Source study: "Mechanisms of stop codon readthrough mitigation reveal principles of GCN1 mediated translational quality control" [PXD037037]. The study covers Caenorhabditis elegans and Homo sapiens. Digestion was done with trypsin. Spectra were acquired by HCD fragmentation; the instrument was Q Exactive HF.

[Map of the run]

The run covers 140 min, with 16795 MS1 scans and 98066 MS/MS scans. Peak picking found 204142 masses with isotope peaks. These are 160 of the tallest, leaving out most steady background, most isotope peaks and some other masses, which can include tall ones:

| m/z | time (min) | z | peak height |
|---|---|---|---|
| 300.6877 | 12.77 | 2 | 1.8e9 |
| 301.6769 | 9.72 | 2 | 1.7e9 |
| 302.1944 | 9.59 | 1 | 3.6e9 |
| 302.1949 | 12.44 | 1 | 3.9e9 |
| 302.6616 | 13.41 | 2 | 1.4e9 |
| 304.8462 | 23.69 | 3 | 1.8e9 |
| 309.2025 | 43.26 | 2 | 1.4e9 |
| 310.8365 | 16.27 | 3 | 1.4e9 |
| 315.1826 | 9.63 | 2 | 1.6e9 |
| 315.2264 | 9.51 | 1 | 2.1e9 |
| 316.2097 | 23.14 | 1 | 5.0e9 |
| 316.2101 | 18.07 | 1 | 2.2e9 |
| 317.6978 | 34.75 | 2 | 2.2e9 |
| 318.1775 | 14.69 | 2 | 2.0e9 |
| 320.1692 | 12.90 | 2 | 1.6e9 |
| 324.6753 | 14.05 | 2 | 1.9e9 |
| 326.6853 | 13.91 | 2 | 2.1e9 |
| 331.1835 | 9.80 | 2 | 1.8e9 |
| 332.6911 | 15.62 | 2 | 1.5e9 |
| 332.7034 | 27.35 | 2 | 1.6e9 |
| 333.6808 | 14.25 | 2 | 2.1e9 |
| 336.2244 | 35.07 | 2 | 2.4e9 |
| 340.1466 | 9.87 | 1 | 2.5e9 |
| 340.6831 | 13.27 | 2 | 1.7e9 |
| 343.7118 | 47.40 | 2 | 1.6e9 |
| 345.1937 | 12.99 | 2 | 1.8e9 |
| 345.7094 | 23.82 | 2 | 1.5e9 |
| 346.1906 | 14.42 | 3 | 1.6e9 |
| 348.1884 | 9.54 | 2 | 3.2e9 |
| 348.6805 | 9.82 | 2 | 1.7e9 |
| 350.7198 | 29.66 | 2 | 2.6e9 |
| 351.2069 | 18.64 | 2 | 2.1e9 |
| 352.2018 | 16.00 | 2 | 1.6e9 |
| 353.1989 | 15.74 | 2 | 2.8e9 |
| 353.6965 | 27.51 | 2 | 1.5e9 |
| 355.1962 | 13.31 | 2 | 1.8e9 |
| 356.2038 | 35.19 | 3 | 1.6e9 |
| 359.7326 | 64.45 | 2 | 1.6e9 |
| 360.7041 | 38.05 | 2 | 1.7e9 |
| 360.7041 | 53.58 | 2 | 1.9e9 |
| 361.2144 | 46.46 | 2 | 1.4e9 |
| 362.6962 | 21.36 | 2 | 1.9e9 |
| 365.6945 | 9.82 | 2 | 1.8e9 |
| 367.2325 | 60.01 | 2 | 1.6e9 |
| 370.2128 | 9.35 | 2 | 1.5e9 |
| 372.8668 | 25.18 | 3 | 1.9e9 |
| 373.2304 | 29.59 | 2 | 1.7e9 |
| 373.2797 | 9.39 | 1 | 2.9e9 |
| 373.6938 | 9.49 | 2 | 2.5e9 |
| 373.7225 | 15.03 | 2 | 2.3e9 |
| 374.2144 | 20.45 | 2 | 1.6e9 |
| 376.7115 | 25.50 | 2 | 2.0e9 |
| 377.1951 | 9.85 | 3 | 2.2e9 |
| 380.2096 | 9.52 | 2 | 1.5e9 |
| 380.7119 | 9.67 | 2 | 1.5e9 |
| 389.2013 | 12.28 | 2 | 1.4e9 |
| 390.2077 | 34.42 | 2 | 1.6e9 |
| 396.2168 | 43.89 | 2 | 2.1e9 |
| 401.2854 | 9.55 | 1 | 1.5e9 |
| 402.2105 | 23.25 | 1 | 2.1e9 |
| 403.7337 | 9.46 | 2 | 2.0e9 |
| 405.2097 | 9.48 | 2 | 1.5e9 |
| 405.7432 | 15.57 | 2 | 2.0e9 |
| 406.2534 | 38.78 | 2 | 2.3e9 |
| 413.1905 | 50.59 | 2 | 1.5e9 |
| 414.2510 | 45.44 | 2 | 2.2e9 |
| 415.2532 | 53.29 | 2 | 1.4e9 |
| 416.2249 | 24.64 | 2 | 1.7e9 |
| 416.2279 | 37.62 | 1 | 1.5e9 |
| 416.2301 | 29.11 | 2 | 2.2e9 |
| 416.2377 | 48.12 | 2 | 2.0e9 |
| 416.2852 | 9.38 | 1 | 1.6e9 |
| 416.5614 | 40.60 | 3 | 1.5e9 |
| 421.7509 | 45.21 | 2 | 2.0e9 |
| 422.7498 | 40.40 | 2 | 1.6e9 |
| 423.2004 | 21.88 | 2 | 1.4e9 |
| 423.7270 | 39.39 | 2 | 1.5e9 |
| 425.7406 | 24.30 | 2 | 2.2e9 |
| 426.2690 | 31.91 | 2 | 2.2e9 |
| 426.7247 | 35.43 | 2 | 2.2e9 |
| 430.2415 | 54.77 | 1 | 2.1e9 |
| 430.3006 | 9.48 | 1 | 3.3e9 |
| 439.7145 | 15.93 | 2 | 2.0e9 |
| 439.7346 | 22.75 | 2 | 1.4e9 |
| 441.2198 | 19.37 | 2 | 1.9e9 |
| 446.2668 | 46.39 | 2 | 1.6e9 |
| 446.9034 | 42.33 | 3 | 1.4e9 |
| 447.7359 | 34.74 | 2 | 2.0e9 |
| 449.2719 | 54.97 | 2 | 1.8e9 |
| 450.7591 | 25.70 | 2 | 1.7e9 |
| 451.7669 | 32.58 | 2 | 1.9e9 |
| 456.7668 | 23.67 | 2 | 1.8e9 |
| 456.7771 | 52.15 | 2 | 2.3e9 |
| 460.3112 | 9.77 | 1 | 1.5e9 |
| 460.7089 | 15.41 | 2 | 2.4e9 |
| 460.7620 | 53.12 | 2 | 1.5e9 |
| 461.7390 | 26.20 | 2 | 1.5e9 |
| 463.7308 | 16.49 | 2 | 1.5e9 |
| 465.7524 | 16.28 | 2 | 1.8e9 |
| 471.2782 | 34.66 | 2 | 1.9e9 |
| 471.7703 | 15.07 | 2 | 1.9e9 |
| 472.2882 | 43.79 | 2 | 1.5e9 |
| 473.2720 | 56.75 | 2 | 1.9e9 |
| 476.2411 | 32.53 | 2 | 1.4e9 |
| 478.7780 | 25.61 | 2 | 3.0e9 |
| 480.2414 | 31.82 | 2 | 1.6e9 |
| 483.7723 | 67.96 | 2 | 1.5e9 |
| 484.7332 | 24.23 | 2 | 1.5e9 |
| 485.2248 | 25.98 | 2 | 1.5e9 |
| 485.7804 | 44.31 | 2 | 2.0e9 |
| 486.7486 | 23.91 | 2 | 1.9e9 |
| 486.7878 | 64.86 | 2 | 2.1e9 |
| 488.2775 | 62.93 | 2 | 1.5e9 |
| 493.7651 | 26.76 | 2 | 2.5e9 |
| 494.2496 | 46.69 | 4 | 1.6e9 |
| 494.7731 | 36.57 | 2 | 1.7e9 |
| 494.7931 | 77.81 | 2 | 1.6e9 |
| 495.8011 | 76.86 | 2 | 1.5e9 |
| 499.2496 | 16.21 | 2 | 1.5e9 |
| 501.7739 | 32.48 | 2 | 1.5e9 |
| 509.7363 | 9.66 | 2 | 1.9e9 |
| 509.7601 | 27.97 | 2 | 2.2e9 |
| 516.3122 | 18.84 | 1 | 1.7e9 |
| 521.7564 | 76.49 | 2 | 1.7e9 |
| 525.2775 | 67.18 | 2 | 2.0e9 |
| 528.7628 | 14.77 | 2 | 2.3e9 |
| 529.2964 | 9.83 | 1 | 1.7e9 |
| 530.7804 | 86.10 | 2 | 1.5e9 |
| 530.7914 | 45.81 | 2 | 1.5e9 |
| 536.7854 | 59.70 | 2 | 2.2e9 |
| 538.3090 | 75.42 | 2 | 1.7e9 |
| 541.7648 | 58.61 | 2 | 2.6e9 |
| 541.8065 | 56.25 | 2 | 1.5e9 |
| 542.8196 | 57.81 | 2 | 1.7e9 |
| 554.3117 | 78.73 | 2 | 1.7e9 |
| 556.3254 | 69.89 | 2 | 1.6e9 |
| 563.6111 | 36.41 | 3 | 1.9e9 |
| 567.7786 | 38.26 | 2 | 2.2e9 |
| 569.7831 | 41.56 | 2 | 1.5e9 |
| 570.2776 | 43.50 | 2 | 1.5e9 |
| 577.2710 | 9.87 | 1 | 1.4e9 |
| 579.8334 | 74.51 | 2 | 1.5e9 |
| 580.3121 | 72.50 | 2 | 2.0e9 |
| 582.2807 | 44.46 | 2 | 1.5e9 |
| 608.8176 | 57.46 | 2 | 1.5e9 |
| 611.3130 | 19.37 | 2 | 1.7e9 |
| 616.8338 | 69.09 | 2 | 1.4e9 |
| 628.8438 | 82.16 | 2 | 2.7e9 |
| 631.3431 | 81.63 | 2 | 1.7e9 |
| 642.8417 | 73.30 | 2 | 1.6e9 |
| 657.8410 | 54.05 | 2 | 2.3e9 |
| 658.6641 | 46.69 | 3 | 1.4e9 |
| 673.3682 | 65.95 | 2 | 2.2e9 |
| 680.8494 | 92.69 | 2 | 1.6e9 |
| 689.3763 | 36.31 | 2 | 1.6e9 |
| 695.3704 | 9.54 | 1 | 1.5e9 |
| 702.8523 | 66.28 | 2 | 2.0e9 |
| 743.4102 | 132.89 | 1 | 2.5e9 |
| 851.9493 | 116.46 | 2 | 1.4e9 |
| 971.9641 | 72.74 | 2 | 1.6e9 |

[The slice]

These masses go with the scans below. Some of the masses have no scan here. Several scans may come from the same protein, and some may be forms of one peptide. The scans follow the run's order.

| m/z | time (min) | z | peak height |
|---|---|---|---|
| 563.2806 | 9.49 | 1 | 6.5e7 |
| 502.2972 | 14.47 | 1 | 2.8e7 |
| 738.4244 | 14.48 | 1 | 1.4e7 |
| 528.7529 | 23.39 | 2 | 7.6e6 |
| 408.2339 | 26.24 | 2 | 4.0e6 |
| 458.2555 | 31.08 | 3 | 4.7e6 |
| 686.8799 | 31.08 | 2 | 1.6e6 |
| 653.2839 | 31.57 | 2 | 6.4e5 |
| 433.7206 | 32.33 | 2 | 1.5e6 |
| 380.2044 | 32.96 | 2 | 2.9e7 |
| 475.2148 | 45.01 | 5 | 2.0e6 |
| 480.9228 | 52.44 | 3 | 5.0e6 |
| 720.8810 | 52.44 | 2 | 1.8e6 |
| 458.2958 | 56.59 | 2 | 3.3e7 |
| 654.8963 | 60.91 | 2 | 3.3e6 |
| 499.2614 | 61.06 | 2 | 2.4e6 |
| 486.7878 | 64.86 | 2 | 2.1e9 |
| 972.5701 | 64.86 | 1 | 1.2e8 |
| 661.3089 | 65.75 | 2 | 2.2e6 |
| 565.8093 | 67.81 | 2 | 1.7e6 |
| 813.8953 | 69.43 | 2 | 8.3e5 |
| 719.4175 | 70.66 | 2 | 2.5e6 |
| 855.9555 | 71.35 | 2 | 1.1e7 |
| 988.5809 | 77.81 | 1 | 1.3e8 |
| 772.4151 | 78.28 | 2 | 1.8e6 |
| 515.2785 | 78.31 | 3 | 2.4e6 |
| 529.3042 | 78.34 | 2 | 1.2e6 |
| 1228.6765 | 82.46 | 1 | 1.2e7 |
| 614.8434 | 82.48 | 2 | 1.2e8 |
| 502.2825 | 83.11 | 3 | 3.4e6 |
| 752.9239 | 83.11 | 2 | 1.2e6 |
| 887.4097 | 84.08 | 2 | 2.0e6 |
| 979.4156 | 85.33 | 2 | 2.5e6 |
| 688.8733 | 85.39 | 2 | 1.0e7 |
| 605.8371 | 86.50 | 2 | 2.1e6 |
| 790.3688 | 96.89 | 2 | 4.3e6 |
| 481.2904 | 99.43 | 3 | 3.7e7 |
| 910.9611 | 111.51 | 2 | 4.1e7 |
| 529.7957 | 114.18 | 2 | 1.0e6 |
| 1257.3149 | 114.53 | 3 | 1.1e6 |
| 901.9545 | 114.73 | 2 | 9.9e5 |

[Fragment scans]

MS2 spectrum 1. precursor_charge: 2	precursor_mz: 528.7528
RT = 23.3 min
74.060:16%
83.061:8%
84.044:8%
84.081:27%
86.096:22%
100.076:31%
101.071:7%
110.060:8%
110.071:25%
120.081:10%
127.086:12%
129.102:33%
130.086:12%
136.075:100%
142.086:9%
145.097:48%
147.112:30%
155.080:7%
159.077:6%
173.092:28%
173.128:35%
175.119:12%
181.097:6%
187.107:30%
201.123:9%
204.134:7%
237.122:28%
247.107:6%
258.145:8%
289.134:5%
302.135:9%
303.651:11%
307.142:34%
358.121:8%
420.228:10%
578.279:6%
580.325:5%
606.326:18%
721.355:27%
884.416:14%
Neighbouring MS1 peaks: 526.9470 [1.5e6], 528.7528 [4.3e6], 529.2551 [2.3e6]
Identified fragments:
y1: 147.112
y2: 307.142
y3: 420.228
y4: 606.326
y5: 721.355
y6: 884.416
b2: 173.092
y1-H2O: 129.102
y1-NH3: 130.086
y2-H2O: 289.134
b2-H2O: 155.080
a2: 145.097
internal-DK[Carboxymethyl]: 302.135
internal-YDK[Carboxymethyl]L: 578.279
immonium T: 74.060
immonium K-NH3: 84.081
immonium L/I: 86.096
immonium Y: 136.075
Proposed peptides:
- ATYDK[Carboxymethyl]LC[Carbamidomethyl]K (likely, 75%)
From: Small ribosomal subunit protein eS25 (RPS25, P62851, Homo sapiens), if the peptide is right

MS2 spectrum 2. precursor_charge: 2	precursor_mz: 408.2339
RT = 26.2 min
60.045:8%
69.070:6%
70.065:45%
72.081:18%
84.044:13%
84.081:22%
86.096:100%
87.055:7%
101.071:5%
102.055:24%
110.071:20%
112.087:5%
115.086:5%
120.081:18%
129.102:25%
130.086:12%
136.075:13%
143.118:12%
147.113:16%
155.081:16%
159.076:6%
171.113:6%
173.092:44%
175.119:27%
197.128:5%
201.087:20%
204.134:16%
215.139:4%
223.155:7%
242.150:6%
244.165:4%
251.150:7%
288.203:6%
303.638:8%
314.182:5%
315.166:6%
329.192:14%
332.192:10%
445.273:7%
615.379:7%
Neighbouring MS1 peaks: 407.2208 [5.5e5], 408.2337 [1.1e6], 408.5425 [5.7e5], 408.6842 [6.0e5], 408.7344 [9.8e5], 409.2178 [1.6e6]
Identified fragments:
y1: 147.113
y2: 204.134
y3: 332.192
y4: 445.273
y6: 615.379
b2: 201.087
y1-H2O: 129.102
y1-NH3: 130.086
y3-H2O: 314.182
y3-NH3: 315.166
a2: 173.092
immonium E-H2O: 84.044
immonium K-NH3: 84.081
immonium L/I: 86.096
immonium Q: 101.071
immonium E: 102.055
Proposed peptides:
- AEGLLQGK (near certain, 99%)
From: Poly [ADP-ribose] polymerase 2 (PARP2, Q9UGN5, Homo sapiens)

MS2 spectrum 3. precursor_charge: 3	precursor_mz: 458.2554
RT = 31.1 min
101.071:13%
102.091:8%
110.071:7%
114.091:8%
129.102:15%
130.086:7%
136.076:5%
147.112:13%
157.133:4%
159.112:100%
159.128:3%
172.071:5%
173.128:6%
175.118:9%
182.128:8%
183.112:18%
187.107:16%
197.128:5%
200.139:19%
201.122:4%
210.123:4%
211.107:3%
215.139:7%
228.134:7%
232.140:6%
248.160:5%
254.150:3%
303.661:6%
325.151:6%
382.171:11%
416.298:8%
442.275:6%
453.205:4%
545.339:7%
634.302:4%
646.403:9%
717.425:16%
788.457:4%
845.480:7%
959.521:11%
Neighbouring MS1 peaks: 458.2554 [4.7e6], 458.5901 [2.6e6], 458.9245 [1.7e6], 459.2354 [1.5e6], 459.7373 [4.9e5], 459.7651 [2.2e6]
Identified fragments:
y1: 147.112
y3: 416.298
y4: 545.339
y6: 717.425
y7: 788.457
y8: 845.480
y9: 959.521
b2: 187.107
y1-H2O: 129.102
y1-NH3: 130.086
y3-NH3++: 200.139
a2: 159.112
internal-NG: 172.071
internal-VQ: 228.134
immonium Q: 101.071
Proposed peptides:
- SVQVNGAATELRK (near certain, 99%)
From: La-related protein 4B (LARP4B, Q92615, Homo sapiens)

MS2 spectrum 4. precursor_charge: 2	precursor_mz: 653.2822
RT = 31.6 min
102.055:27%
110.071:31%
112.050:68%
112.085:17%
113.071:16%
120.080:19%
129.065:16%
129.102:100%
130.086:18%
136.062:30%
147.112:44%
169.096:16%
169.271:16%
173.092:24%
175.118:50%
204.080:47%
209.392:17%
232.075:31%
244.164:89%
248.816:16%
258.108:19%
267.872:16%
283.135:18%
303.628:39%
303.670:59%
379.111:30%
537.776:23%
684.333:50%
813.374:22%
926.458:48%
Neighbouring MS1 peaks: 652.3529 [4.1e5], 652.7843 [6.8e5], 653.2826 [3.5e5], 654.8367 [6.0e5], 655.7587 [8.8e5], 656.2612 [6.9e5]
Identified fragments:
y1: 175.118
y6: 684.333
y7: 813.374
y8: 926.458
b2: 232.075
b3: 379.111
a2: 204.080
immonium E: 102.055
Proposed peptides:
- C[Carbamidomethyl]AM[Oxidation]LEYTTGSR selected as M+1 (near certain, 99%)
From: General transcription factor 3C polypeptide 1 (GTF3C1, Q12789, Homo sapiens)

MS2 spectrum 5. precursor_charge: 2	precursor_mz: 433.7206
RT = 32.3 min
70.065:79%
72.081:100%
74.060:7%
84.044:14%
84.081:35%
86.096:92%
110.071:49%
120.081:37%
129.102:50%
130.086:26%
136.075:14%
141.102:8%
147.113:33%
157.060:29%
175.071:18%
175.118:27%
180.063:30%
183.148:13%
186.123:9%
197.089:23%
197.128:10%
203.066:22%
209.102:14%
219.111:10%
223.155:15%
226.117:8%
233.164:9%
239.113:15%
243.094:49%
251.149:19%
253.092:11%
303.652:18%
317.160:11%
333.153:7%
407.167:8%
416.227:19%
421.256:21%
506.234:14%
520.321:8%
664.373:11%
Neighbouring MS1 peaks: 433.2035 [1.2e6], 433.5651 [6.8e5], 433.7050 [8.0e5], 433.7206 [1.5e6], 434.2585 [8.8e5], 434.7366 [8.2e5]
Identified fragments:
y1: 175.118
y6: 664.373
b2: 203.066
b5: 506.234
a2: 175.071
immonium V: 72.081
immonium F: 120.081
Proposed peptides:
- SDGVFVSR (likely, 80%)
From: Rho GTPase-activating protein syd-1 (syd-1, Q86NH1, Caenorhabditis elegans), if the peptide is right

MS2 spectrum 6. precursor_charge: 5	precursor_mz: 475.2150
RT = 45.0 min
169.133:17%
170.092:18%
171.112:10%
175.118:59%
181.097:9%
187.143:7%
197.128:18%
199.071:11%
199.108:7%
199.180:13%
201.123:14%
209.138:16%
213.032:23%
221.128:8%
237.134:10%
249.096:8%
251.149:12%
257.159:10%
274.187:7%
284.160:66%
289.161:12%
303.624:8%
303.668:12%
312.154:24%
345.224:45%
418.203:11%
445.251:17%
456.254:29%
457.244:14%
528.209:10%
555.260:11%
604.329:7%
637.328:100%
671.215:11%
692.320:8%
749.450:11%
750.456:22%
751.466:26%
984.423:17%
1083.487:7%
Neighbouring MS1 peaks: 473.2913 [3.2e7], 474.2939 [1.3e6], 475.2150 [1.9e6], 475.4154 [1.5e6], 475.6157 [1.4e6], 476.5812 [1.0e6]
Identified fragments:
y1: 175.118
y2: 289.161
y3: 418.203
y4: 555.260
y5: 692.320
y7: 984.423
y8: 1083.487
b5: 671.215
a2: 221.128
Proposed peptides:
- FTM[Oxidation]DC[Carbamidomethyl]VAPTIHVYEHHENR (very likely, 90%)
From: ER membrane protein complex subunit 8 (EMC8, O43402, Homo sapiens)

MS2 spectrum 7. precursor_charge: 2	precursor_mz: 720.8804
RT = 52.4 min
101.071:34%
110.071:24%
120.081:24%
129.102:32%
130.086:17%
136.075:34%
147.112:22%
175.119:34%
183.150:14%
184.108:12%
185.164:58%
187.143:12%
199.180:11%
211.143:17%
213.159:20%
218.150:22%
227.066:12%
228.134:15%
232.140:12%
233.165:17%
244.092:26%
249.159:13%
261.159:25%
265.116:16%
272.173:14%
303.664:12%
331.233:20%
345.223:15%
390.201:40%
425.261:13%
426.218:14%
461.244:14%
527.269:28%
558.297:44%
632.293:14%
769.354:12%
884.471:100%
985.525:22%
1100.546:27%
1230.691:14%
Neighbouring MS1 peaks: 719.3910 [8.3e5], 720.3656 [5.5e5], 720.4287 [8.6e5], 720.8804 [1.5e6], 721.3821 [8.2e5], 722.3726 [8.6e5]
Identified fragments:
y1: 175.119
y2: 232.140
y4: 426.218
y5: 527.269
y8: 884.471
y9: 985.525
y10: 1100.546
b2: 213.159
a2: 185.164
immonium Q: 101.071
immonium H: 110.071
immonium F: 120.081
Proposed peptides:
- LVQDTPFLTGHGR (near certain, 99%)
From: Isoform 2 of Caspase recruitment domain-containing protein 19 (CARD19, Q96LW7-2, Homo sapiens) (or a close relative)

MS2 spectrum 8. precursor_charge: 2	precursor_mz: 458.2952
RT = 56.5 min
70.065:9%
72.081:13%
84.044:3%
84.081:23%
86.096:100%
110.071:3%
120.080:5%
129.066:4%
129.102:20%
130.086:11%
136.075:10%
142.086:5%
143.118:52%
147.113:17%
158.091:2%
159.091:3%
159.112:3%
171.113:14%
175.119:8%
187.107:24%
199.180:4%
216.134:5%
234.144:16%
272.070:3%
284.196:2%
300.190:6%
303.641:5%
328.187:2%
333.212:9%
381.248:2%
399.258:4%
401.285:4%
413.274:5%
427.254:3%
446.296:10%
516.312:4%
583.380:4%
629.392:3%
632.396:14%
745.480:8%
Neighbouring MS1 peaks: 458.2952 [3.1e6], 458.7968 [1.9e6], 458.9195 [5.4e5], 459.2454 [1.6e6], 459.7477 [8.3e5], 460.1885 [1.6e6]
Identified fragments:
y1: 147.113
y2: 234.144
y3: 333.212
y4: 446.296
y5: 632.396
y6: 745.480
b2: 171.113
b3: 284.196
b5: 583.380
y1-H2O: 129.102
y1-NH3: 130.086
y2-H2O: 216.134
a2: 143.118
internal-VS-CO: 159.112
internal-VS: 187.107
internal-IK[Carboxymethyl]: 300.190
internal-K[Carboxymethyl]LV: 399.258
internal-LIK[Carboxymethyl]: 413.274
immonium V: 72.081
immonium K-NH3: 84.081
immonium L/I: 86.096
Proposed peptides:
- GLIK[Carboxymethyl]LVSK (likely, 75%)
From: Small ribosomal subunit protein eS25 (RPS25, P62851, Homo sapiens), if the peptide is right

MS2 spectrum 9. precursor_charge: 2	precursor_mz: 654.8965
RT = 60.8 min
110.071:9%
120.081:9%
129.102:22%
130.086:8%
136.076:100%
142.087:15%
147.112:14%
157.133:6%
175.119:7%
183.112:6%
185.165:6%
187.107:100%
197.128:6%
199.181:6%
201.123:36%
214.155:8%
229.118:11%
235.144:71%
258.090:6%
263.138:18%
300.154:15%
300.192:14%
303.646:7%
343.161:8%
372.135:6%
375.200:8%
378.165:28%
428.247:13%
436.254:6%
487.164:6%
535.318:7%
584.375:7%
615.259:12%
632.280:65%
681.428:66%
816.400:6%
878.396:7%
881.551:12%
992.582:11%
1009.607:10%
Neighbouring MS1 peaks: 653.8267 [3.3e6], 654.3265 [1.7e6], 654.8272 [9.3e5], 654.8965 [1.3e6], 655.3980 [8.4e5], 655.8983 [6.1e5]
Identified fragments:
y1: 147.112
y6: 584.375
y7: 681.428
y9: 881.551
y10: 1009.607
b2: 300.192
b3: 428.247
b9: 992.582
y1-H2O: 129.102
y1-NH3: 130.086
internal-PPGLA: 436.254
Proposed peptides:
- LK[Carboxymethyl]QSLPPGLAVK (likely, 75%)
From: Large ribosomal subunit protein eL38 (RPL38, P63173, Homo sapiens), if the peptide is right

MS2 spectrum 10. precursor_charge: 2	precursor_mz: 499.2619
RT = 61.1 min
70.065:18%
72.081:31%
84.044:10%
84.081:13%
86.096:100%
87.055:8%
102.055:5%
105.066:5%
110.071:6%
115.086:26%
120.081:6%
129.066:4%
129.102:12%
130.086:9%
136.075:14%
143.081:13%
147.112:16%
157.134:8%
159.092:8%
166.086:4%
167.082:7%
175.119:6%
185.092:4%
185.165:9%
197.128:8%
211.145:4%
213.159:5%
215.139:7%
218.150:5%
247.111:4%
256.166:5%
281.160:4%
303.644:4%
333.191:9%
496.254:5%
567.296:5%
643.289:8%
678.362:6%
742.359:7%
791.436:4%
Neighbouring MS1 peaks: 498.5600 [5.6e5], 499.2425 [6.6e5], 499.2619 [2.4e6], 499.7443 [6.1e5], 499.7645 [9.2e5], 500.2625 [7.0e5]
Identified fragments:
y1: 147.112
y2: 333.191
y3: 496.254
y4: 643.289
y5: 742.359
b2: 143.081
b3: 256.166
y1-H2O: 129.102
y1-NH3: 130.086
y5-CH4SO: 678.362
a2: 115.086
internal-LV-CO: 185.165
internal-LV: 213.159
internal-VM[Oxidation]: 247.111
immonium V: 72.081
immonium K-NH3: 84.081
immonium L/I: 86.096
immonium Y: 136.075
immonium W: 159.092
Proposed peptides:
- AALVM[Oxidation]YWK (near certain, 99%)
From: Wolframin (WFS1, O76024, Homo sapiens)

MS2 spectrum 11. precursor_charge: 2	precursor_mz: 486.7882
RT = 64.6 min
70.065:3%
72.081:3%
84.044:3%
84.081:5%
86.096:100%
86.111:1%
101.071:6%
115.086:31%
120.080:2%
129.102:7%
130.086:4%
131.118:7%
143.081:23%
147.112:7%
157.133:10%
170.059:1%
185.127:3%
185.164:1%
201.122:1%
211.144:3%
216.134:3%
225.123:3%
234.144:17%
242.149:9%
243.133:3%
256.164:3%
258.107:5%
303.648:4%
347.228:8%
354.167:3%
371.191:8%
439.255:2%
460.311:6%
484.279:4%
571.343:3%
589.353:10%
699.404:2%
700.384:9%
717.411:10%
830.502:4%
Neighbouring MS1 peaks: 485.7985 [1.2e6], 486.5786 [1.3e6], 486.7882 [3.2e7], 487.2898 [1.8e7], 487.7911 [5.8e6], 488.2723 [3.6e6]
Identified fragments:
y1: 147.112
y2: 234.144
y3: 347.228
y4: 460.311
y5: 589.353
y6: 717.411
y7: 830.502
b2: 143.081
b3: 256.164
y1-H2O: 129.102
y1-NH3: 130.086
y2-H2O: 216.134
y5-H2O: 571.343
y6-H2O: 699.404
y6-NH3: 700.384
a2: 115.086
internal-AL-CO: 157.133
internal-AL: 185.127
internal-LS: 201.122
internal-EL-H2O: 225.123
internal-LQ: 242.149
internal-EL: 243.133
internal-QE: 258.107
internal-LQE: 371.191
immonium E-H2O: 84.044
immonium K-NH3: 84.081
immonium L/I: 86.096
immonium Q: 101.071
Proposed peptides:
- AALQELLSK (near certain, 99%)
From: Small ribosomal subunit protein eS25 (RPS25, P62851, Homo sapiens)

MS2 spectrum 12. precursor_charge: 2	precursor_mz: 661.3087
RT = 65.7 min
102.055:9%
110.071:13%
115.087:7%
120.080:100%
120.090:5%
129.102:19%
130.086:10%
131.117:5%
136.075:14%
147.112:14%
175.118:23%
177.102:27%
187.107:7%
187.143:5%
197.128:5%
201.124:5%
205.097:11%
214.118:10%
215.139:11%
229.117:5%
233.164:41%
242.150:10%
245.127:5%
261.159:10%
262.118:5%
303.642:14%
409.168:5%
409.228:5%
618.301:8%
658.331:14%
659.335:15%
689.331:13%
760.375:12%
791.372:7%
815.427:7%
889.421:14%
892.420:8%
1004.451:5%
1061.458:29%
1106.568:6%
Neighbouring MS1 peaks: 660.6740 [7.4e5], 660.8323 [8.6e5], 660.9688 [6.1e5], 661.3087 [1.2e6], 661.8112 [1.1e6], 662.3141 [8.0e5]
Identified fragments:
y1: 175.118
y4: 618.301
y5: 689.331
y6: 760.375
y7: 889.421
y8: 1004.451
y9: 1061.458
b2: 261.159
a2: 233.164
internal-FG-CO: 177.102
internal-FG: 205.097
immonium E: 102.055
immonium F: 120.080
Proposed peptides:
- LFGDEAAEQWR (near certain, 99%)
From: Peroxisomal leader peptide-processing protease (TYSND1, Q2T9J0, Homo sapiens)

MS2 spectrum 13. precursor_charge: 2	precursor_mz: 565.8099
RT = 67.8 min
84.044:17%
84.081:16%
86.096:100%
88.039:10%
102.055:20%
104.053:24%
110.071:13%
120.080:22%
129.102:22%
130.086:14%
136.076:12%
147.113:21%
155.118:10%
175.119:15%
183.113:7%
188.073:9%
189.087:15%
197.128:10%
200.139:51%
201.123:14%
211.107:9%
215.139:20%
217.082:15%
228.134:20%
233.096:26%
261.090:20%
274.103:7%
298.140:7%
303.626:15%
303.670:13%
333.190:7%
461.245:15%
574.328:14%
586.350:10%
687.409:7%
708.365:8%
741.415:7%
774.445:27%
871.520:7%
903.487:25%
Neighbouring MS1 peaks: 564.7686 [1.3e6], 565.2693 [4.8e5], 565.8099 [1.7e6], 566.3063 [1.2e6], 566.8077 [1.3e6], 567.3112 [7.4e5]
Identified fragments:
y1: 175.119
y4: 461.245
y5: 574.328
y6: 687.409
y7: 774.445
y8: 903.487
b2: 228.134
b7: 741.415
b2-NH3: 211.107
a2: 200.139
internal-SL-H2O: 183.113
internal-ES-CO: 189.087
internal-SL: 201.123
internal-ES: 217.082
immonium E-H2O: 84.044
immonium L/I: 86.096
immonium E: 102.055
Proposed peptides:
- NLESLLATNR (near certain, 99%)
From: Centrosomal protein of 135 kDa (CEP135, Q66GS9, Homo sapiens)

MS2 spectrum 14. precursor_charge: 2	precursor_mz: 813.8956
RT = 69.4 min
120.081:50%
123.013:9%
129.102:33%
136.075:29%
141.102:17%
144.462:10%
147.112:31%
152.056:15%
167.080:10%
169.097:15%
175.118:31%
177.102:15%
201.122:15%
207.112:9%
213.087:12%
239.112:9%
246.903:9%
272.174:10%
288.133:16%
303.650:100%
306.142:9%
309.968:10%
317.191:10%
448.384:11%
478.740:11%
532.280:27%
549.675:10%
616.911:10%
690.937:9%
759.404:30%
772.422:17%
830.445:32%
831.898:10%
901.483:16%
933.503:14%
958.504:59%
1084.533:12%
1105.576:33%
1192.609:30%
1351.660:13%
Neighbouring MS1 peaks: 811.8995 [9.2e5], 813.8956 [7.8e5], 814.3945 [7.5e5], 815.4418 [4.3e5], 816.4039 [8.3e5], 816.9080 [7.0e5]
Identified fragments:
y1: 175.118
y3: 317.191
y5: 532.280
y7: 759.404
y8: 830.445
y9: 901.483
y10: 958.504
y11: 1105.576
y12: 1192.609
b3: 306.142
b3-H2O: 288.133
a2: 177.102
internal-IS: 201.122
immonium F: 120.081
Proposed peptides:
- GFTESFGAANISQAAR (near certain, 99%)
From: General transcription factor 3C polypeptide 1 (GTF3C1, Q12789, Homo sapiens)

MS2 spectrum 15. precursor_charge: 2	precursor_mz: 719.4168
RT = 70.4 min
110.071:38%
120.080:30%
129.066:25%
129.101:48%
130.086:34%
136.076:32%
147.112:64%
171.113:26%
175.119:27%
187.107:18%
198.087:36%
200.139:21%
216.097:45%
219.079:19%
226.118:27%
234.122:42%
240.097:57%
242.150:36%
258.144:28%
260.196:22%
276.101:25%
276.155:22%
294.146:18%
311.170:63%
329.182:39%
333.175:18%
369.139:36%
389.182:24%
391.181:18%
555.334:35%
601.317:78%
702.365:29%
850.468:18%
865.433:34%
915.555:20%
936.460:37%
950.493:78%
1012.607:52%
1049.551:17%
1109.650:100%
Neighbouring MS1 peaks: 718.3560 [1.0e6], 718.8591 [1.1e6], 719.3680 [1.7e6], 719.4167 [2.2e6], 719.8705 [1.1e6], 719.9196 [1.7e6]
Identified fragments:
y1: 147.112
y2: 260.196
y8: 915.555
y9: 1012.607
y10: 1109.650
y10++: 555.334
b2: 216.097
b3: 329.182
y1-H2O: 129.101
y1-NH3: 130.086
b2-H2O: 198.087
b3-H2O: 311.170
internal-GLA: 242.150
Proposed peptides:
- QSLPPGLAVK[Carboxymethyl]ELK (likely, 65%)
From: Large ribosomal subunit protein eL38 (RPL38, P63173, Homo sapiens), if the peptide is right

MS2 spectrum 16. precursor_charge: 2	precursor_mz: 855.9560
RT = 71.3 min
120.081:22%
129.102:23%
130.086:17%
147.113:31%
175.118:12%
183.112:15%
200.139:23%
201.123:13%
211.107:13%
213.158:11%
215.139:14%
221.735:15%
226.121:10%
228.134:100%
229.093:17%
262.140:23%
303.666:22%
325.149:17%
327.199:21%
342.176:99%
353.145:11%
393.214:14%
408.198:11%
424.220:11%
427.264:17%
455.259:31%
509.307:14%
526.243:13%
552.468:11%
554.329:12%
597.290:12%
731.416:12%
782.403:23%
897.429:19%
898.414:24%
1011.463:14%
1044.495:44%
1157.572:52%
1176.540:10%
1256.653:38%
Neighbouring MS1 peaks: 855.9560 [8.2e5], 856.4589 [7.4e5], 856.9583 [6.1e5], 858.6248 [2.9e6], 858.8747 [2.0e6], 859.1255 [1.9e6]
Identified fragments:
y1: 147.113
y2: 262.140
y4: 526.243
y5: 597.290
y6: 782.403
y7: 897.429
y8: 1044.495
y9: 1157.572
y10: 1256.653
b2: 228.134
b3: 342.176
b4: 455.259
b5: 554.329
y1-H2O: 129.102
y1-NH3: 130.086
b2-NH3: 211.107
b3-NH3: 325.149
a2: 200.139
a4: 427.264
internal-LV: 213.158
internal-NN: 229.093
internal-NLV: 327.199
immonium F: 120.081
Proposed peptides:
- LNNLVLFDK[Carbamidomethyl]ATYDK (likely, 75%)
From: Small ribosomal subunit protein eS25 (RPS25, P62851, Homo sapiens), if the peptide is right

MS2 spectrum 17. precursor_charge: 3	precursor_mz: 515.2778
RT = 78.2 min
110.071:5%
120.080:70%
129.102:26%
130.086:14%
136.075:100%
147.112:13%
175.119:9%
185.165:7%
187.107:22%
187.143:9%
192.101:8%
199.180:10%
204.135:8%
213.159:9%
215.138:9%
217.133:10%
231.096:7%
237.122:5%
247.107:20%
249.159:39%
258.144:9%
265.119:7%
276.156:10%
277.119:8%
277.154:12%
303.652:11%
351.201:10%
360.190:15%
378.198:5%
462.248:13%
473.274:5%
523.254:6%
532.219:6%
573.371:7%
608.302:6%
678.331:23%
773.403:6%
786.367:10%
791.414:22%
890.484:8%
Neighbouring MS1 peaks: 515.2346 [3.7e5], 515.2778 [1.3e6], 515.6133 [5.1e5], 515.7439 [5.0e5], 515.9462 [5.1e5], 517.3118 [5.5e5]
Identified fragments:
y1: 147.112
y2: 276.156
y3: 462.248
y5: 678.331
y6: 791.414
y7: 890.484
b2: 277.154
y1-H2O: 129.102
y1-NH3: 130.086
y2-H2O: 258.144
y6-H2O: 773.403
b4-H2O: 523.254
a2: 249.159
internal-LV-CO: 185.165
internal-TL-CO: 187.143
internal-LV: 213.159
internal-TL: 215.138
internal-YT-CO: 237.122
internal-YT-H2O: 247.107
internal-YT: 265.119
immonium Y: 136.075
Proposed peptides:
- YLYTLVITDK[Carboxymethyl]EK (likely, 75%)
From: Large ribosomal subunit protein eL38 (RPL38, P63173, Homo sapiens), if the peptide is right

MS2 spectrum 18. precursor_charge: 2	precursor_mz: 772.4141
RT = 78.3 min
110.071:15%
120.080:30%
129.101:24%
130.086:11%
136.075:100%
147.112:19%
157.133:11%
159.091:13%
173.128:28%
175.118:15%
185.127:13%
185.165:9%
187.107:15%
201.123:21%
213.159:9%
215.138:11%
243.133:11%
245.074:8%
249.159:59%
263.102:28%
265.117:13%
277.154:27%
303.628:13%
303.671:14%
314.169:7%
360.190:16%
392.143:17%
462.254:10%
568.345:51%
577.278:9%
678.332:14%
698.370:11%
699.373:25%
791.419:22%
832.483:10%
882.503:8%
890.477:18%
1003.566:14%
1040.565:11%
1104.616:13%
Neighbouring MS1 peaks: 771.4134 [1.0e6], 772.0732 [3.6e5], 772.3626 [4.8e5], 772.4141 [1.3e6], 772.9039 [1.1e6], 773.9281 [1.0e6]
Identified fragments:
y1: 147.112
y3: 462.254
y4: 577.278
y5: 678.332
y6: 791.419
y7: 890.477
y8: 1003.566
y9: 1104.616
b2: 277.154
b11++: 699.373
y1-H2O: 129.101
y1-NH3: 130.086
a2: 249.159
internal-LV-CO: 185.165
internal-LV: 213.159
internal-TL: 215.138
internal-YT: 265.117
immonium Y: 136.075
Proposed peptides:
- YLYTLVITDK[Carboxymethyl]EK (likely, 75%)
From: Large ribosomal subunit protein eL38 (RPL38, P63173, Homo sapiens), if the peptide is right

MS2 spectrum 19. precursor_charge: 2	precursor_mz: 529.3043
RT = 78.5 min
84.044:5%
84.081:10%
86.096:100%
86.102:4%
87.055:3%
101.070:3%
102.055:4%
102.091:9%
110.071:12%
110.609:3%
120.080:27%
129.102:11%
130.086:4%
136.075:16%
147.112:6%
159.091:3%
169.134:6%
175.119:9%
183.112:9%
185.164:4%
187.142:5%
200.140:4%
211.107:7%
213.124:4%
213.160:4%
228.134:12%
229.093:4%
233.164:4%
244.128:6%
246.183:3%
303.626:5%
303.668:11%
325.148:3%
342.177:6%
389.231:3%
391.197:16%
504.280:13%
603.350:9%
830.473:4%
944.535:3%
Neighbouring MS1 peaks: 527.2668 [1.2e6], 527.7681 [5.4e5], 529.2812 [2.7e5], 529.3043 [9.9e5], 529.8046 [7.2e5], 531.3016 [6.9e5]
Identified fragments:
y1: 147.112
y2: 244.128
y3: 391.197
y4: 504.280
y5: 603.350
y7: 830.473
b2: 228.134
b3: 342.177
y1-H2O: 129.102
y1-NH3: 130.086
b2-NH3: 211.107
b3-NH3: 325.148
a2: 200.140
internal-LV-CO: 185.164
internal-LV: 213.160
internal-NN: 229.093
immonium K-NH3: 84.081
immonium L/I: 86.096
immonium N: 87.055
immonium F: 120.080
Proposed peptides:
- LNNLVLFD[Dehydrated]K (very likely, 90%)
From: Small ribosomal subunit protein eS25 (RPS25, P62851, Homo sapiens)

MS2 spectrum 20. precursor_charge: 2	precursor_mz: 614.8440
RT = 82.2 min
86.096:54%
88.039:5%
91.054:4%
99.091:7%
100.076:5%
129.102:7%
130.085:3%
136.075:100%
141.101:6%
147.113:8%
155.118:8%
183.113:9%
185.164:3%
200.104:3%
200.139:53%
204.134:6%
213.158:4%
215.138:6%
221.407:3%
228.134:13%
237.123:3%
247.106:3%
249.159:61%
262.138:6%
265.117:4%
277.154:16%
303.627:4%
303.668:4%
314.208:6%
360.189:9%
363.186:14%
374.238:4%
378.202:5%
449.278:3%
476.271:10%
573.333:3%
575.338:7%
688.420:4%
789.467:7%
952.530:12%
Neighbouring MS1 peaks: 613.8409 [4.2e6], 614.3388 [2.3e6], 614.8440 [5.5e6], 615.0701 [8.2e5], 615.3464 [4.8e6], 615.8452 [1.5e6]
Identified fragments:
y1: 147.113
y2: 262.138
y3: 363.186
y4: 476.271
y5: 575.338
y6: 688.420
y7: 789.467
y8: 952.530
b2: 277.154
y1-H2O: 129.102
y1-NH3: 130.085
a2: 249.159
internal-LV-CO: 185.164
internal-LV: 213.158
internal-TL: 215.138
internal-YT-CO: 237.123
internal-YT-H2O: 247.106
internal-YT: 265.117
internal-TLV: 314.208
internal-LYT-H2O: 360.189
internal-LYT: 378.202
immonium L/I: 86.096
immonium D: 88.039
immonium Y: 136.075
Proposed peptides:
- YLYTLVITDK (near certain, 99%)
From: Large ribosomal subunit protein eL38 (RPL38, P63173, Homo sapiens)

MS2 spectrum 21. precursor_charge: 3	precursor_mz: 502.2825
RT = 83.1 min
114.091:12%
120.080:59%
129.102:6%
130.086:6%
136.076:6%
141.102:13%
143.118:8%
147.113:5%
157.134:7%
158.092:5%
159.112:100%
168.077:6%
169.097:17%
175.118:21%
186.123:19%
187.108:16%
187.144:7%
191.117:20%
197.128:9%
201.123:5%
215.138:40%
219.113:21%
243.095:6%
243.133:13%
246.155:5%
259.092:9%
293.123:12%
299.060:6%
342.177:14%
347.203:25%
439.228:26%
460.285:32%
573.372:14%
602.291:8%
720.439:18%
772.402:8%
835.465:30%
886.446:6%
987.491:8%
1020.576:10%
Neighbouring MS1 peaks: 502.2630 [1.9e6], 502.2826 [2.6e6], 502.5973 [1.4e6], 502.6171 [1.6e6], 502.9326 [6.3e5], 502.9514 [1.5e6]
Identified fragments:
y1: 175.118
y2: 246.155
y3: 347.203
y4: 460.285
y5: 573.372
y6: 720.439
y7: 835.465
y8: 1020.576
b2: 243.133
y1-NH3: 158.092
a2: 215.138
internal-EE: 259.092
immonium F: 120.080
Proposed peptides:
- IEEIK[Carbamidomethyl]DFLLTAR (likely, 75%)
From: Large ribosomal subunit protein eL38 (RPL38, P63173, Homo sapiens), if the peptide is right

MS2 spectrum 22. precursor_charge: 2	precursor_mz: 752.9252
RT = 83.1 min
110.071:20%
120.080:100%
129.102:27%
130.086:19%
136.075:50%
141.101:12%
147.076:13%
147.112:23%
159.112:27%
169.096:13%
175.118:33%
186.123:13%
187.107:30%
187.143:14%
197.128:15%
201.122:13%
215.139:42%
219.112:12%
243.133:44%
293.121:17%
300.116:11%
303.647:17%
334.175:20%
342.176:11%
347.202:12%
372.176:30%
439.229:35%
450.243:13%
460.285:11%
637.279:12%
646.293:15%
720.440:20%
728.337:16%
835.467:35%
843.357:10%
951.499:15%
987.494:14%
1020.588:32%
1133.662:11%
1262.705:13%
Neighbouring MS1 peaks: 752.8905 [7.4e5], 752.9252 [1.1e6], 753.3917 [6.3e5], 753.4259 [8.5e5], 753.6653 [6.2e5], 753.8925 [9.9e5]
Identified fragments:
y1: 175.118
y3: 347.202
y4: 460.285
y6: 720.440
y7: 835.467
y8: 1020.588
y9: 1133.662
y10: 1262.705
b2: 243.133
b3: 372.176
a2: 215.139
immonium F: 120.080
Proposed peptides:
- IEEIK[Carbamidomethyl]DFLLTAR (very likely, 90%)
From: Large ribosomal subunit protein eL38 (RPL38, P63173, Homo sapiens)

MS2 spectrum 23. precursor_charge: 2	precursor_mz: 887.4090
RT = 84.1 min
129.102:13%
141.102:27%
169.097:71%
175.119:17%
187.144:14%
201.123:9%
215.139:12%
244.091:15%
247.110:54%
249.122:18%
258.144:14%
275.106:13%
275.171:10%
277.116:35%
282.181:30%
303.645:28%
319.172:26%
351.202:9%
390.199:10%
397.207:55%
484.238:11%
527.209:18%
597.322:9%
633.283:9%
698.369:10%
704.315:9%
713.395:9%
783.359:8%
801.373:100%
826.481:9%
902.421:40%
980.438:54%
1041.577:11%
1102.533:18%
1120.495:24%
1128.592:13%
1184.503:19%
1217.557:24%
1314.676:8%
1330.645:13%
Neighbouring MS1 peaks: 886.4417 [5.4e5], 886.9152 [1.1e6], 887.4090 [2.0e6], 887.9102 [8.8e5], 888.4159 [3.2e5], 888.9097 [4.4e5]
Identified fragments:
y1: 175.119
y3: 319.172
y10: 980.438
y12: 1184.503
b2: 277.116
b3: 390.199
y12-CH4SO: 1120.495
y13-H2O++: 633.283
a2: 249.122
internal-GAD: 244.091
internal-TVG: 258.144
Proposed peptides:
- FEITVGM[Oxidation]PFSSGADGSR (very likely, 90%)
From: Wolframin (WFS1, O76024, Homo sapiens)

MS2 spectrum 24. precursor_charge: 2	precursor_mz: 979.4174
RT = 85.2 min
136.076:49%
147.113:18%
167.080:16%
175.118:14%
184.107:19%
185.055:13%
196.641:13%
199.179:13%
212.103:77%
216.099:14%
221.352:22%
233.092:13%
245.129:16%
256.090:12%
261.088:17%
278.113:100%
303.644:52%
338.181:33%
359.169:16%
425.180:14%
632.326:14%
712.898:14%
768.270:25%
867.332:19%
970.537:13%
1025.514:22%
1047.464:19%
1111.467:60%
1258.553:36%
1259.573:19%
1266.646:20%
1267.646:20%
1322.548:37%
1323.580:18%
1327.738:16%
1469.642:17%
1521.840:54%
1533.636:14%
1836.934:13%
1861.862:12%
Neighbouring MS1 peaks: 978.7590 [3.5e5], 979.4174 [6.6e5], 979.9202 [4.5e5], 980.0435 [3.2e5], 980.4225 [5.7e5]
Identified fragments:
y1: 147.113
y6: 768.270
y7: 867.332
y9: 1111.467
y11: 1322.548
y13: 1533.636
b2: 278.113
b3: 425.180
y9-CH4SO: 1047.464
y11-CH4SO: 1258.553
y13-CH4SO: 1469.642
b2-NH3: 261.088
internal-NFP: 359.169
immonium Y: 136.076
Proposed peptides:
- YNFPNPNPFVEDDM[Oxidation]DK (very likely, 90%)
From: Eukaryotic translation initiation factor 3 subunit D (EIF3D, O15371, Homo sapiens)

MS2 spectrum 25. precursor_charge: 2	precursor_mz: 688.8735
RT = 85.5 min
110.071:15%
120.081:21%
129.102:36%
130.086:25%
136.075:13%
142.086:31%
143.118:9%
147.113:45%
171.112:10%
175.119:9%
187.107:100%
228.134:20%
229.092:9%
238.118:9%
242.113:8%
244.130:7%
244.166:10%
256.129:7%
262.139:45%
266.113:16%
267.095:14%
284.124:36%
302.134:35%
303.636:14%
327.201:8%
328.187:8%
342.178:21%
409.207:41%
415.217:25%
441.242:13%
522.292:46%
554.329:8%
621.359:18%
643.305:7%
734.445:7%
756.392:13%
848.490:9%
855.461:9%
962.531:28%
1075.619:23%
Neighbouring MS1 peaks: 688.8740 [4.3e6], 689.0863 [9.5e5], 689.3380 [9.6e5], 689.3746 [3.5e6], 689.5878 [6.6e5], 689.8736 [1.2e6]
Identified fragments:
y1: 147.113
y2: 262.139
y3: 409.207
y4: 522.292
y5: 621.359
y6: 734.445
y7: 848.490
y8: 962.531
y9: 1075.619
b2: 302.134
b3: 415.217
b5: 643.305
b6: 756.392
b7: 855.461
y1-H2O: 129.102
y1-NH3: 130.086
y2-H2O: 244.130
b2-H2O: 284.124
internal-LN: 228.134
internal-NN: 229.092
internal-NLV: 327.201
internal-LNN: 342.178
internal-NNLV: 441.242
immonium F: 120.081
Proposed peptides:
- DK[Carboxymethyl]LNNLVLFDK (likely, 75%)
From: Small ribosomal subunit protein eS25 (RPS25, P62851, Homo sapiens), if the peptide is right

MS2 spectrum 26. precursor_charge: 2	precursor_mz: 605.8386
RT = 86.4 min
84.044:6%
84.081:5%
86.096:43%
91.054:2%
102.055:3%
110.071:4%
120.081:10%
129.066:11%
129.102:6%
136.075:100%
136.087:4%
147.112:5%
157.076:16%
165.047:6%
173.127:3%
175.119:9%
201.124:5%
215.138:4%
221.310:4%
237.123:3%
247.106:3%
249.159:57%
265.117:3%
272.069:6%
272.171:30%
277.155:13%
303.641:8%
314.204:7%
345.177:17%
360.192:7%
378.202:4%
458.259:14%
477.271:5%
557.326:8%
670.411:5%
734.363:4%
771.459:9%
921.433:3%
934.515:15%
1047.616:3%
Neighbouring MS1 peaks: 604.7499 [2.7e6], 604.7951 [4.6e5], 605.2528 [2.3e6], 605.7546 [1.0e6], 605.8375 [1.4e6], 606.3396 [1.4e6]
Compared with scan 20, the neutral mass is about 18.01 Da lighter. Recurring here: scan 20's b2 and y1. Moved by the same mass: scan 20's y3 to 345.177, y4 to 458.259, y5 to 557.326, y6 to 670.411, y7 to 771.459.
Identified fragments:
y1: 147.112
y3: 345.177
y4: 458.259
y5: 557.326
y6: 670.411
y7: 771.459
y8: 934.515
y9: 1047.616
b2: 277.155
y1-H2O: 129.102
a2: 249.159
internal-TL: 215.138
internal-YT-CO: 237.123
internal-YT-H2O: 247.106
internal-YT: 265.117
internal-TLV: 314.204
internal-LYT-H2O: 360.192
internal-LYT: 378.202
internal-YTLV: 477.271
immonium K-NH3: 84.081
immonium L/I: 86.096
immonium Y: 136.075
Proposed peptides:
- YLYTLVITD[Dehydrated]K (likely, 75%)
- YLYTLVIT[Dehydrated]DK (long shot, 15%)
The doubt is over which residue is modified.
From: Large ribosomal subunit protein eL38 (RPL38, P63173, Homo sapiens)

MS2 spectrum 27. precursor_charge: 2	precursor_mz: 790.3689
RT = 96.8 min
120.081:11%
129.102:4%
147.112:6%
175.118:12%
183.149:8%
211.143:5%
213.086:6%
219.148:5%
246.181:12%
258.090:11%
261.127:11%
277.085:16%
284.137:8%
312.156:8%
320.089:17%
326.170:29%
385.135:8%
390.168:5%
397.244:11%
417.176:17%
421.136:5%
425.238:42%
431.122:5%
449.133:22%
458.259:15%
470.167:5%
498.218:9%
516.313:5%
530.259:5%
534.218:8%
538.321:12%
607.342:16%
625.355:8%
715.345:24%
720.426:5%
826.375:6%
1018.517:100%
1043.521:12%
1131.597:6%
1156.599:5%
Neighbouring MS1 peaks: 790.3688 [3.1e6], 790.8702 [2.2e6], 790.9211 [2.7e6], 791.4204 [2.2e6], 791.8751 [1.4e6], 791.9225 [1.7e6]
Identified fragments:
y1: 175.118
y4: 516.313
y8: 1018.517
y9: 1131.597
b3: 320.089
b4: 449.133
b4-CH4SO: 385.135
b4-H2O: 431.122
b5-CH4SO: 498.218
a4: 421.136
internal-M[Oxidation]EI: 390.168
immonium F: 120.081
Proposed peptides:
- GDM[Oxidation]EIPFEEVLER (very likely, 90%)
From: Wolframin (WFS1, O76024, Homo sapiens)

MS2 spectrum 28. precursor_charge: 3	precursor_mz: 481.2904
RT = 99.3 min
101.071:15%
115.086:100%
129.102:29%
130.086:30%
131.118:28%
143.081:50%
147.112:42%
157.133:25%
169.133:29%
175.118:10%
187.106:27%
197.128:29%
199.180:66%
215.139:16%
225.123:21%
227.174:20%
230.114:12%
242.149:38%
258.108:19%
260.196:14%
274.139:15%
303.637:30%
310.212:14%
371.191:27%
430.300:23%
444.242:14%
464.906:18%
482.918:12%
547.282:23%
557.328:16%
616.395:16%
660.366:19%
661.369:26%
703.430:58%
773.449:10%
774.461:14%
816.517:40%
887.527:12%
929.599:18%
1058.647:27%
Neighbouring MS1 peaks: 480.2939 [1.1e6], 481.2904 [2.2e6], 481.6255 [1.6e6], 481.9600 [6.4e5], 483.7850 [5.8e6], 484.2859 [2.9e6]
Relative to scan 11, the neutral mass is about 469.29 Da heavier. The peaks in common include that scan's b2 and y1. Moved by the same mass: scan 11's y2 to 703.430 (y6 here), y3 to 816.517 (y7 here), y4 to 929.599 (y8 here), y5 to 1058.647 (y9 here).
Identified fragments:
y1: 147.112
y2: 260.196
y4: 430.300
y5: 616.395
y6: 703.430
y7: 816.517
y8: 929.599
y9: 1058.647
b2: 143.081
y1-H2O: 129.102
y1-NH3: 130.086
a2: 115.086
internal-LQE: 371.191
internal-LSK[Carboxymethyl]G: 444.242
immonium Q: 101.071
Proposed peptides:
- AALQELLSK[Carboxymethyl]GLIK (likely, 75%)
From: Small ribosomal subunit protein eS25 (RPS25, P62851, Homo sapiens), if the peptide is right

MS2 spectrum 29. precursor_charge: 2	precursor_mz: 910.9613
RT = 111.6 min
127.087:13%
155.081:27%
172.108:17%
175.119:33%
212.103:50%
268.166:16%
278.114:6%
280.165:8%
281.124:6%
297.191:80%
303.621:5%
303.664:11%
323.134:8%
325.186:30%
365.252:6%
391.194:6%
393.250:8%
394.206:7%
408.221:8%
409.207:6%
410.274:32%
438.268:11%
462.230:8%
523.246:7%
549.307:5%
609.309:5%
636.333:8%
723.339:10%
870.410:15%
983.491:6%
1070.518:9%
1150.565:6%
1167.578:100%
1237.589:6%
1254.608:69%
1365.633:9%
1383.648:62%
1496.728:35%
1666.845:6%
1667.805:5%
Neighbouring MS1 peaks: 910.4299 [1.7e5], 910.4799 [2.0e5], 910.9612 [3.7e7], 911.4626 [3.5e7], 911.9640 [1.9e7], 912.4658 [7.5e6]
Identified fragments:
y1: 175.119
y4: 462.230
y6: 723.339
y7: 870.410
y8: 983.491
y9: 1070.518
y10: 1167.578
y11: 1254.608
y12: 1383.648
y13: 1496.728
y15: 1666.845
b2: 155.081
b3: 212.103
b4: 325.186
b5: 438.268
y11-NH3: 1237.589
y12-H2O: 1365.633
b6-H2O: 549.307
b7-H2O: 636.333
a2: 127.087
a4: 297.191
a5: 410.274
internal-PGL: 268.166
Proposed peptides:
- GPGLLESPSIFNFTADR (near certain, 99%)
From: La-related protein 4B (LARP4B, Q92615, Homo sapiens)

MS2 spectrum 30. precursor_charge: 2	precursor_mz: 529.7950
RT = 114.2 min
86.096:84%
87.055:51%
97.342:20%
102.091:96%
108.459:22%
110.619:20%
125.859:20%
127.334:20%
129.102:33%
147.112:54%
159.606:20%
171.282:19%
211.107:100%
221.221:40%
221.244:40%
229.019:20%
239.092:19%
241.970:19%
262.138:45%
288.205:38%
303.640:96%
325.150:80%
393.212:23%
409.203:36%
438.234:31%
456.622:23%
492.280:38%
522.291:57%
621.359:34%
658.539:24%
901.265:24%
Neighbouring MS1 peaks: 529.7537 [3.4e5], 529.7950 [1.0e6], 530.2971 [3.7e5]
Identified fragments:
y1: 147.112
y2: 262.138
y3: 409.203
y4: 522.291
y5: 621.359
b2: 211.107
b3: 325.150
b4: 438.234
y1-H2O: 129.102
immonium L/I: 86.096
immonium N: 87.055
Proposed peptides:
- LN[Ammonia-loss]NLVLFDK (likely, 65%)
- LNN[Ammonia-loss]LVLFDK (long shot, 5%)
The doubt is over which residue is modified.
From: Small ribosomal subunit protein eS25 (RPS25, P62851, Homo sapiens), if the peptide is right

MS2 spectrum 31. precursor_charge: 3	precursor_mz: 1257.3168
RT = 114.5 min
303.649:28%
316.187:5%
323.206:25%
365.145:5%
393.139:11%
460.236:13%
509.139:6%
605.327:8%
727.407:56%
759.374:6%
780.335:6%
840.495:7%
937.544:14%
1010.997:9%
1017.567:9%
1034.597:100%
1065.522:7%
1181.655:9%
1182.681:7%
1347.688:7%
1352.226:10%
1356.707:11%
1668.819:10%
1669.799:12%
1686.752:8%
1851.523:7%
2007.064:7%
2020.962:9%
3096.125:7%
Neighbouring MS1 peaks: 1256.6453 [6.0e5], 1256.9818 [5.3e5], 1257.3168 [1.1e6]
Identified fragments:
y8: 727.407
y9: 840.495
y10: 937.544
y11: 1034.597
y12: 1181.655
b16: 1668.819
y11-NH3: 1017.567
internal-PPK: 323.206
Proposed peptides:
- FTSSQTQSPTPPKPPSPSFELGLSSFPPLPGAAGNLK selected as M+3 (toss-up, 60%)
From: La-related protein 4B (LARP4B, Q92615, Homo sapiens), if the peptide is right

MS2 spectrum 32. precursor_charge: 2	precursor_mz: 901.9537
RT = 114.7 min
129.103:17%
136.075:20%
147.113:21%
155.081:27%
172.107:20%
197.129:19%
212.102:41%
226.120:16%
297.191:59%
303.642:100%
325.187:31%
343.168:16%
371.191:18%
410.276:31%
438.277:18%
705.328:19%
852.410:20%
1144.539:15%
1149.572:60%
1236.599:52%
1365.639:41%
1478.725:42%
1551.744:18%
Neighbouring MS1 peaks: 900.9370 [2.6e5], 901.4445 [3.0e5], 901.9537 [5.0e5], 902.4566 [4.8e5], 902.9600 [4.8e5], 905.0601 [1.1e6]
Compared with scan 29, the neutral mass is about 18.02 Da lighter. Recurring here: scan 29's b2, b3, b4 and b5. Moved by the same mass: scan 29's y6 to 705.328, y7 to 852.410, y10 to 1149.572, y11 to 1236.599, y12 to 1365.639.
Identified fragments:
y3: 343.168
y6: 705.328
y7: 852.410
y10: 1149.572
y11: 1236.599
y12: 1365.639
y13: 1478.725
b2: 155.081
b3: 212.102
b4: 325.187
b5: 438.277
a4: 297.191
a5: 410.276
Proposed peptides:
- GPGLLESPSIFNFTAD[Dehydrated]R (likely, 80%)
- GPGLLESPSIFNFT[Dehydrated]ADR (long shot, 5%)
The doubt is over which residue is modified.
From: La-related protein 4B (LARP4B, Q92615, Homo sapiens)

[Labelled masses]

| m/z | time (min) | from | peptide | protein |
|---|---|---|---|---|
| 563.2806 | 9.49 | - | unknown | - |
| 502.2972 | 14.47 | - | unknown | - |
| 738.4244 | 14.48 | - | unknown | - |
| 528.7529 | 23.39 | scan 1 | ATYDK[Carboxymethyl]LC[Carbamidomethyl]K (uncertain) | RPS25, if the peptide is right |
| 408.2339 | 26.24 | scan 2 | AEGLLQGK | PARP2 |
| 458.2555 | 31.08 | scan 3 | SVQVNGAATELRK | LARP4B |
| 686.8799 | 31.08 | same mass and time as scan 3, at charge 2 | SVQVNGAATELRK | LARP4B |
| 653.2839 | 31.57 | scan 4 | C[Carbamidomethyl]AM[Oxidation]LEYTTGSR selected as M+1 | GTF3C1 |
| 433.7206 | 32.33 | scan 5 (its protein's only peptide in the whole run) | SDGVFVSR (uncertain) | syd-1, if the peptide is right (rests on one peptide) |
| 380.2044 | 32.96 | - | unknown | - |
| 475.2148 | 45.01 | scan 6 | FTM[Oxidation]DC[Carbamidomethyl]VAPTIHVYEHHENR | EMC8 |
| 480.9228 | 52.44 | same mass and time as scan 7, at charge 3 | LVQDTPFLTGHGR | CARD19 (or a close relative) |
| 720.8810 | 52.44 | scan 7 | LVQDTPFLTGHGR | CARD19 (or a close relative) |
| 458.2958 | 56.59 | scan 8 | GLIK[Carboxymethyl]LVSK (uncertain) | RPS25, if the peptide is right |
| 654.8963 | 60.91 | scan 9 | LK[Carboxymethyl]QSLPPGLAVK (uncertain) | RPL38, if the peptide is right |
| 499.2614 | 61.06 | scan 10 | AALVM[Oxidation]YWK | WFS1 |
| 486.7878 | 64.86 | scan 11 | AALQELLSK | RPS25 |
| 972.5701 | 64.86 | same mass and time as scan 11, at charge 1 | AALQELLSK | RPS25 |
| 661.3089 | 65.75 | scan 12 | LFGDEAAEQWR | TYSND1 |
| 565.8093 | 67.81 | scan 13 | NLESLLATNR | CEP135 |
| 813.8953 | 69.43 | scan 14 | GFTESFGAANISQAAR | GTF3C1 |
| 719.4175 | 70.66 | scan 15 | QSLPPGLAVK[Carboxymethyl]ELK (uncertain) | RPL38, if the peptide is right |
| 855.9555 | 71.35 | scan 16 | LNNLVLFDK[Carbamidomethyl]ATYDK (uncertain) | RPS25, if the peptide is right |
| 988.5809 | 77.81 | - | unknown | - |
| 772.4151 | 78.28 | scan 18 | YLYTLVITDK[Carboxymethyl]EK (uncertain) | RPL38, if the peptide is right |
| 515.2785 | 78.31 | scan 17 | YLYTLVITDK[Carboxymethyl]EK (uncertain) | RPL38, if the peptide is right |
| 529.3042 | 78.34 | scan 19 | LNNLVLFD[Dehydrated]K | RPS25 |
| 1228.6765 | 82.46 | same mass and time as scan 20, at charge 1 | YLYTLVITDK | RPL38 |
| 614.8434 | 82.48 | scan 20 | YLYTLVITDK | RPL38 |
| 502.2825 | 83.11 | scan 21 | IEEIK[Carbamidomethyl]DFLLTAR (uncertain) | RPL38, if the peptide is right |
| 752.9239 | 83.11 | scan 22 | IEEIK[Carbamidomethyl]DFLLTAR | RPL38 |
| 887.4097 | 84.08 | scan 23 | FEITVGM[Oxidation]PFSSGADGSR | WFS1 |
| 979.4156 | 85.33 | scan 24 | YNFPNPNPFVEDDM[Oxidation]DK | EIF3D |
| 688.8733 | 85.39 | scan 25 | DK[Carboxymethyl]LNNLVLFDK (uncertain) | RPS25, if the peptide is right |
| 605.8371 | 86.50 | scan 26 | YLYTLVITD[Dehydrated]K (site uncertain) | RPL38 |
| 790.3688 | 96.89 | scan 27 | GDM[Oxidation]EIPFEEVLER | WFS1 |
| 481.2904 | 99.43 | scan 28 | AALQELLSK[Carboxymethyl]GLIK (uncertain) | RPS25, if the peptide is right |
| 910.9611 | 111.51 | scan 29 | GPGLLESPSIFNFTADR | LARP4B |
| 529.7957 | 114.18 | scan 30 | LN[Ammonia-loss]NLVLFDK (uncertain) | RPS25, if the peptide is right |
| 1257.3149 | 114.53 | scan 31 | FTSSQTQSPTPPKPPSPSFELGLSSFPPLPGAAGNLK selected as M+3 (uncertain) | LARP4B, if the peptide is right |
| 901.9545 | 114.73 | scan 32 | GPGLLESPSIFNFTAD[Dehydrated]R (site uncertain) | LARP4B |

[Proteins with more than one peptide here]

- Scans 3, 29 and 32: 2 peptides of La-related protein 4B (LARP4B, Q92615, Homo sapiens). These scans cover residues 428-444 and 635-647 of its 738 residues. Scan 31 may belong here too.
- Scans 4 and 14: 2 peptides of General transcription factor 3C polypeptide 1 (GTF3C1, Q12789, Homo sapiens). These scans cover residues 1091-1101 and 1958-1973 of its 2109 residues.
- Scans 10, 23 and 27: 3 peptides of Wolframin (WFS1, O76024, Homo sapiens). These scans cover residues 82-94, 179-186 and 775-791 of its 890 residues.
- Scans 11 and 19: 2 peptides of Small ribosomal subunit protein eS25 (RPS25, P62851, Homo sapiens). These scans cover residues 44-52 and 86-94 of its 125 residues. Scans 1, 8, 16, 25, 28 and 30 may belong here too.
- Scans 20, 22 and 26: 2 peptides of Large ribosomal subunit protein eL38 (RPL38, P63173, Homo sapiens). These scans cover residues 5-16 and 41-50 of its 70 residues. Scans 9, 15, 17, 18 and 21 may belong here too.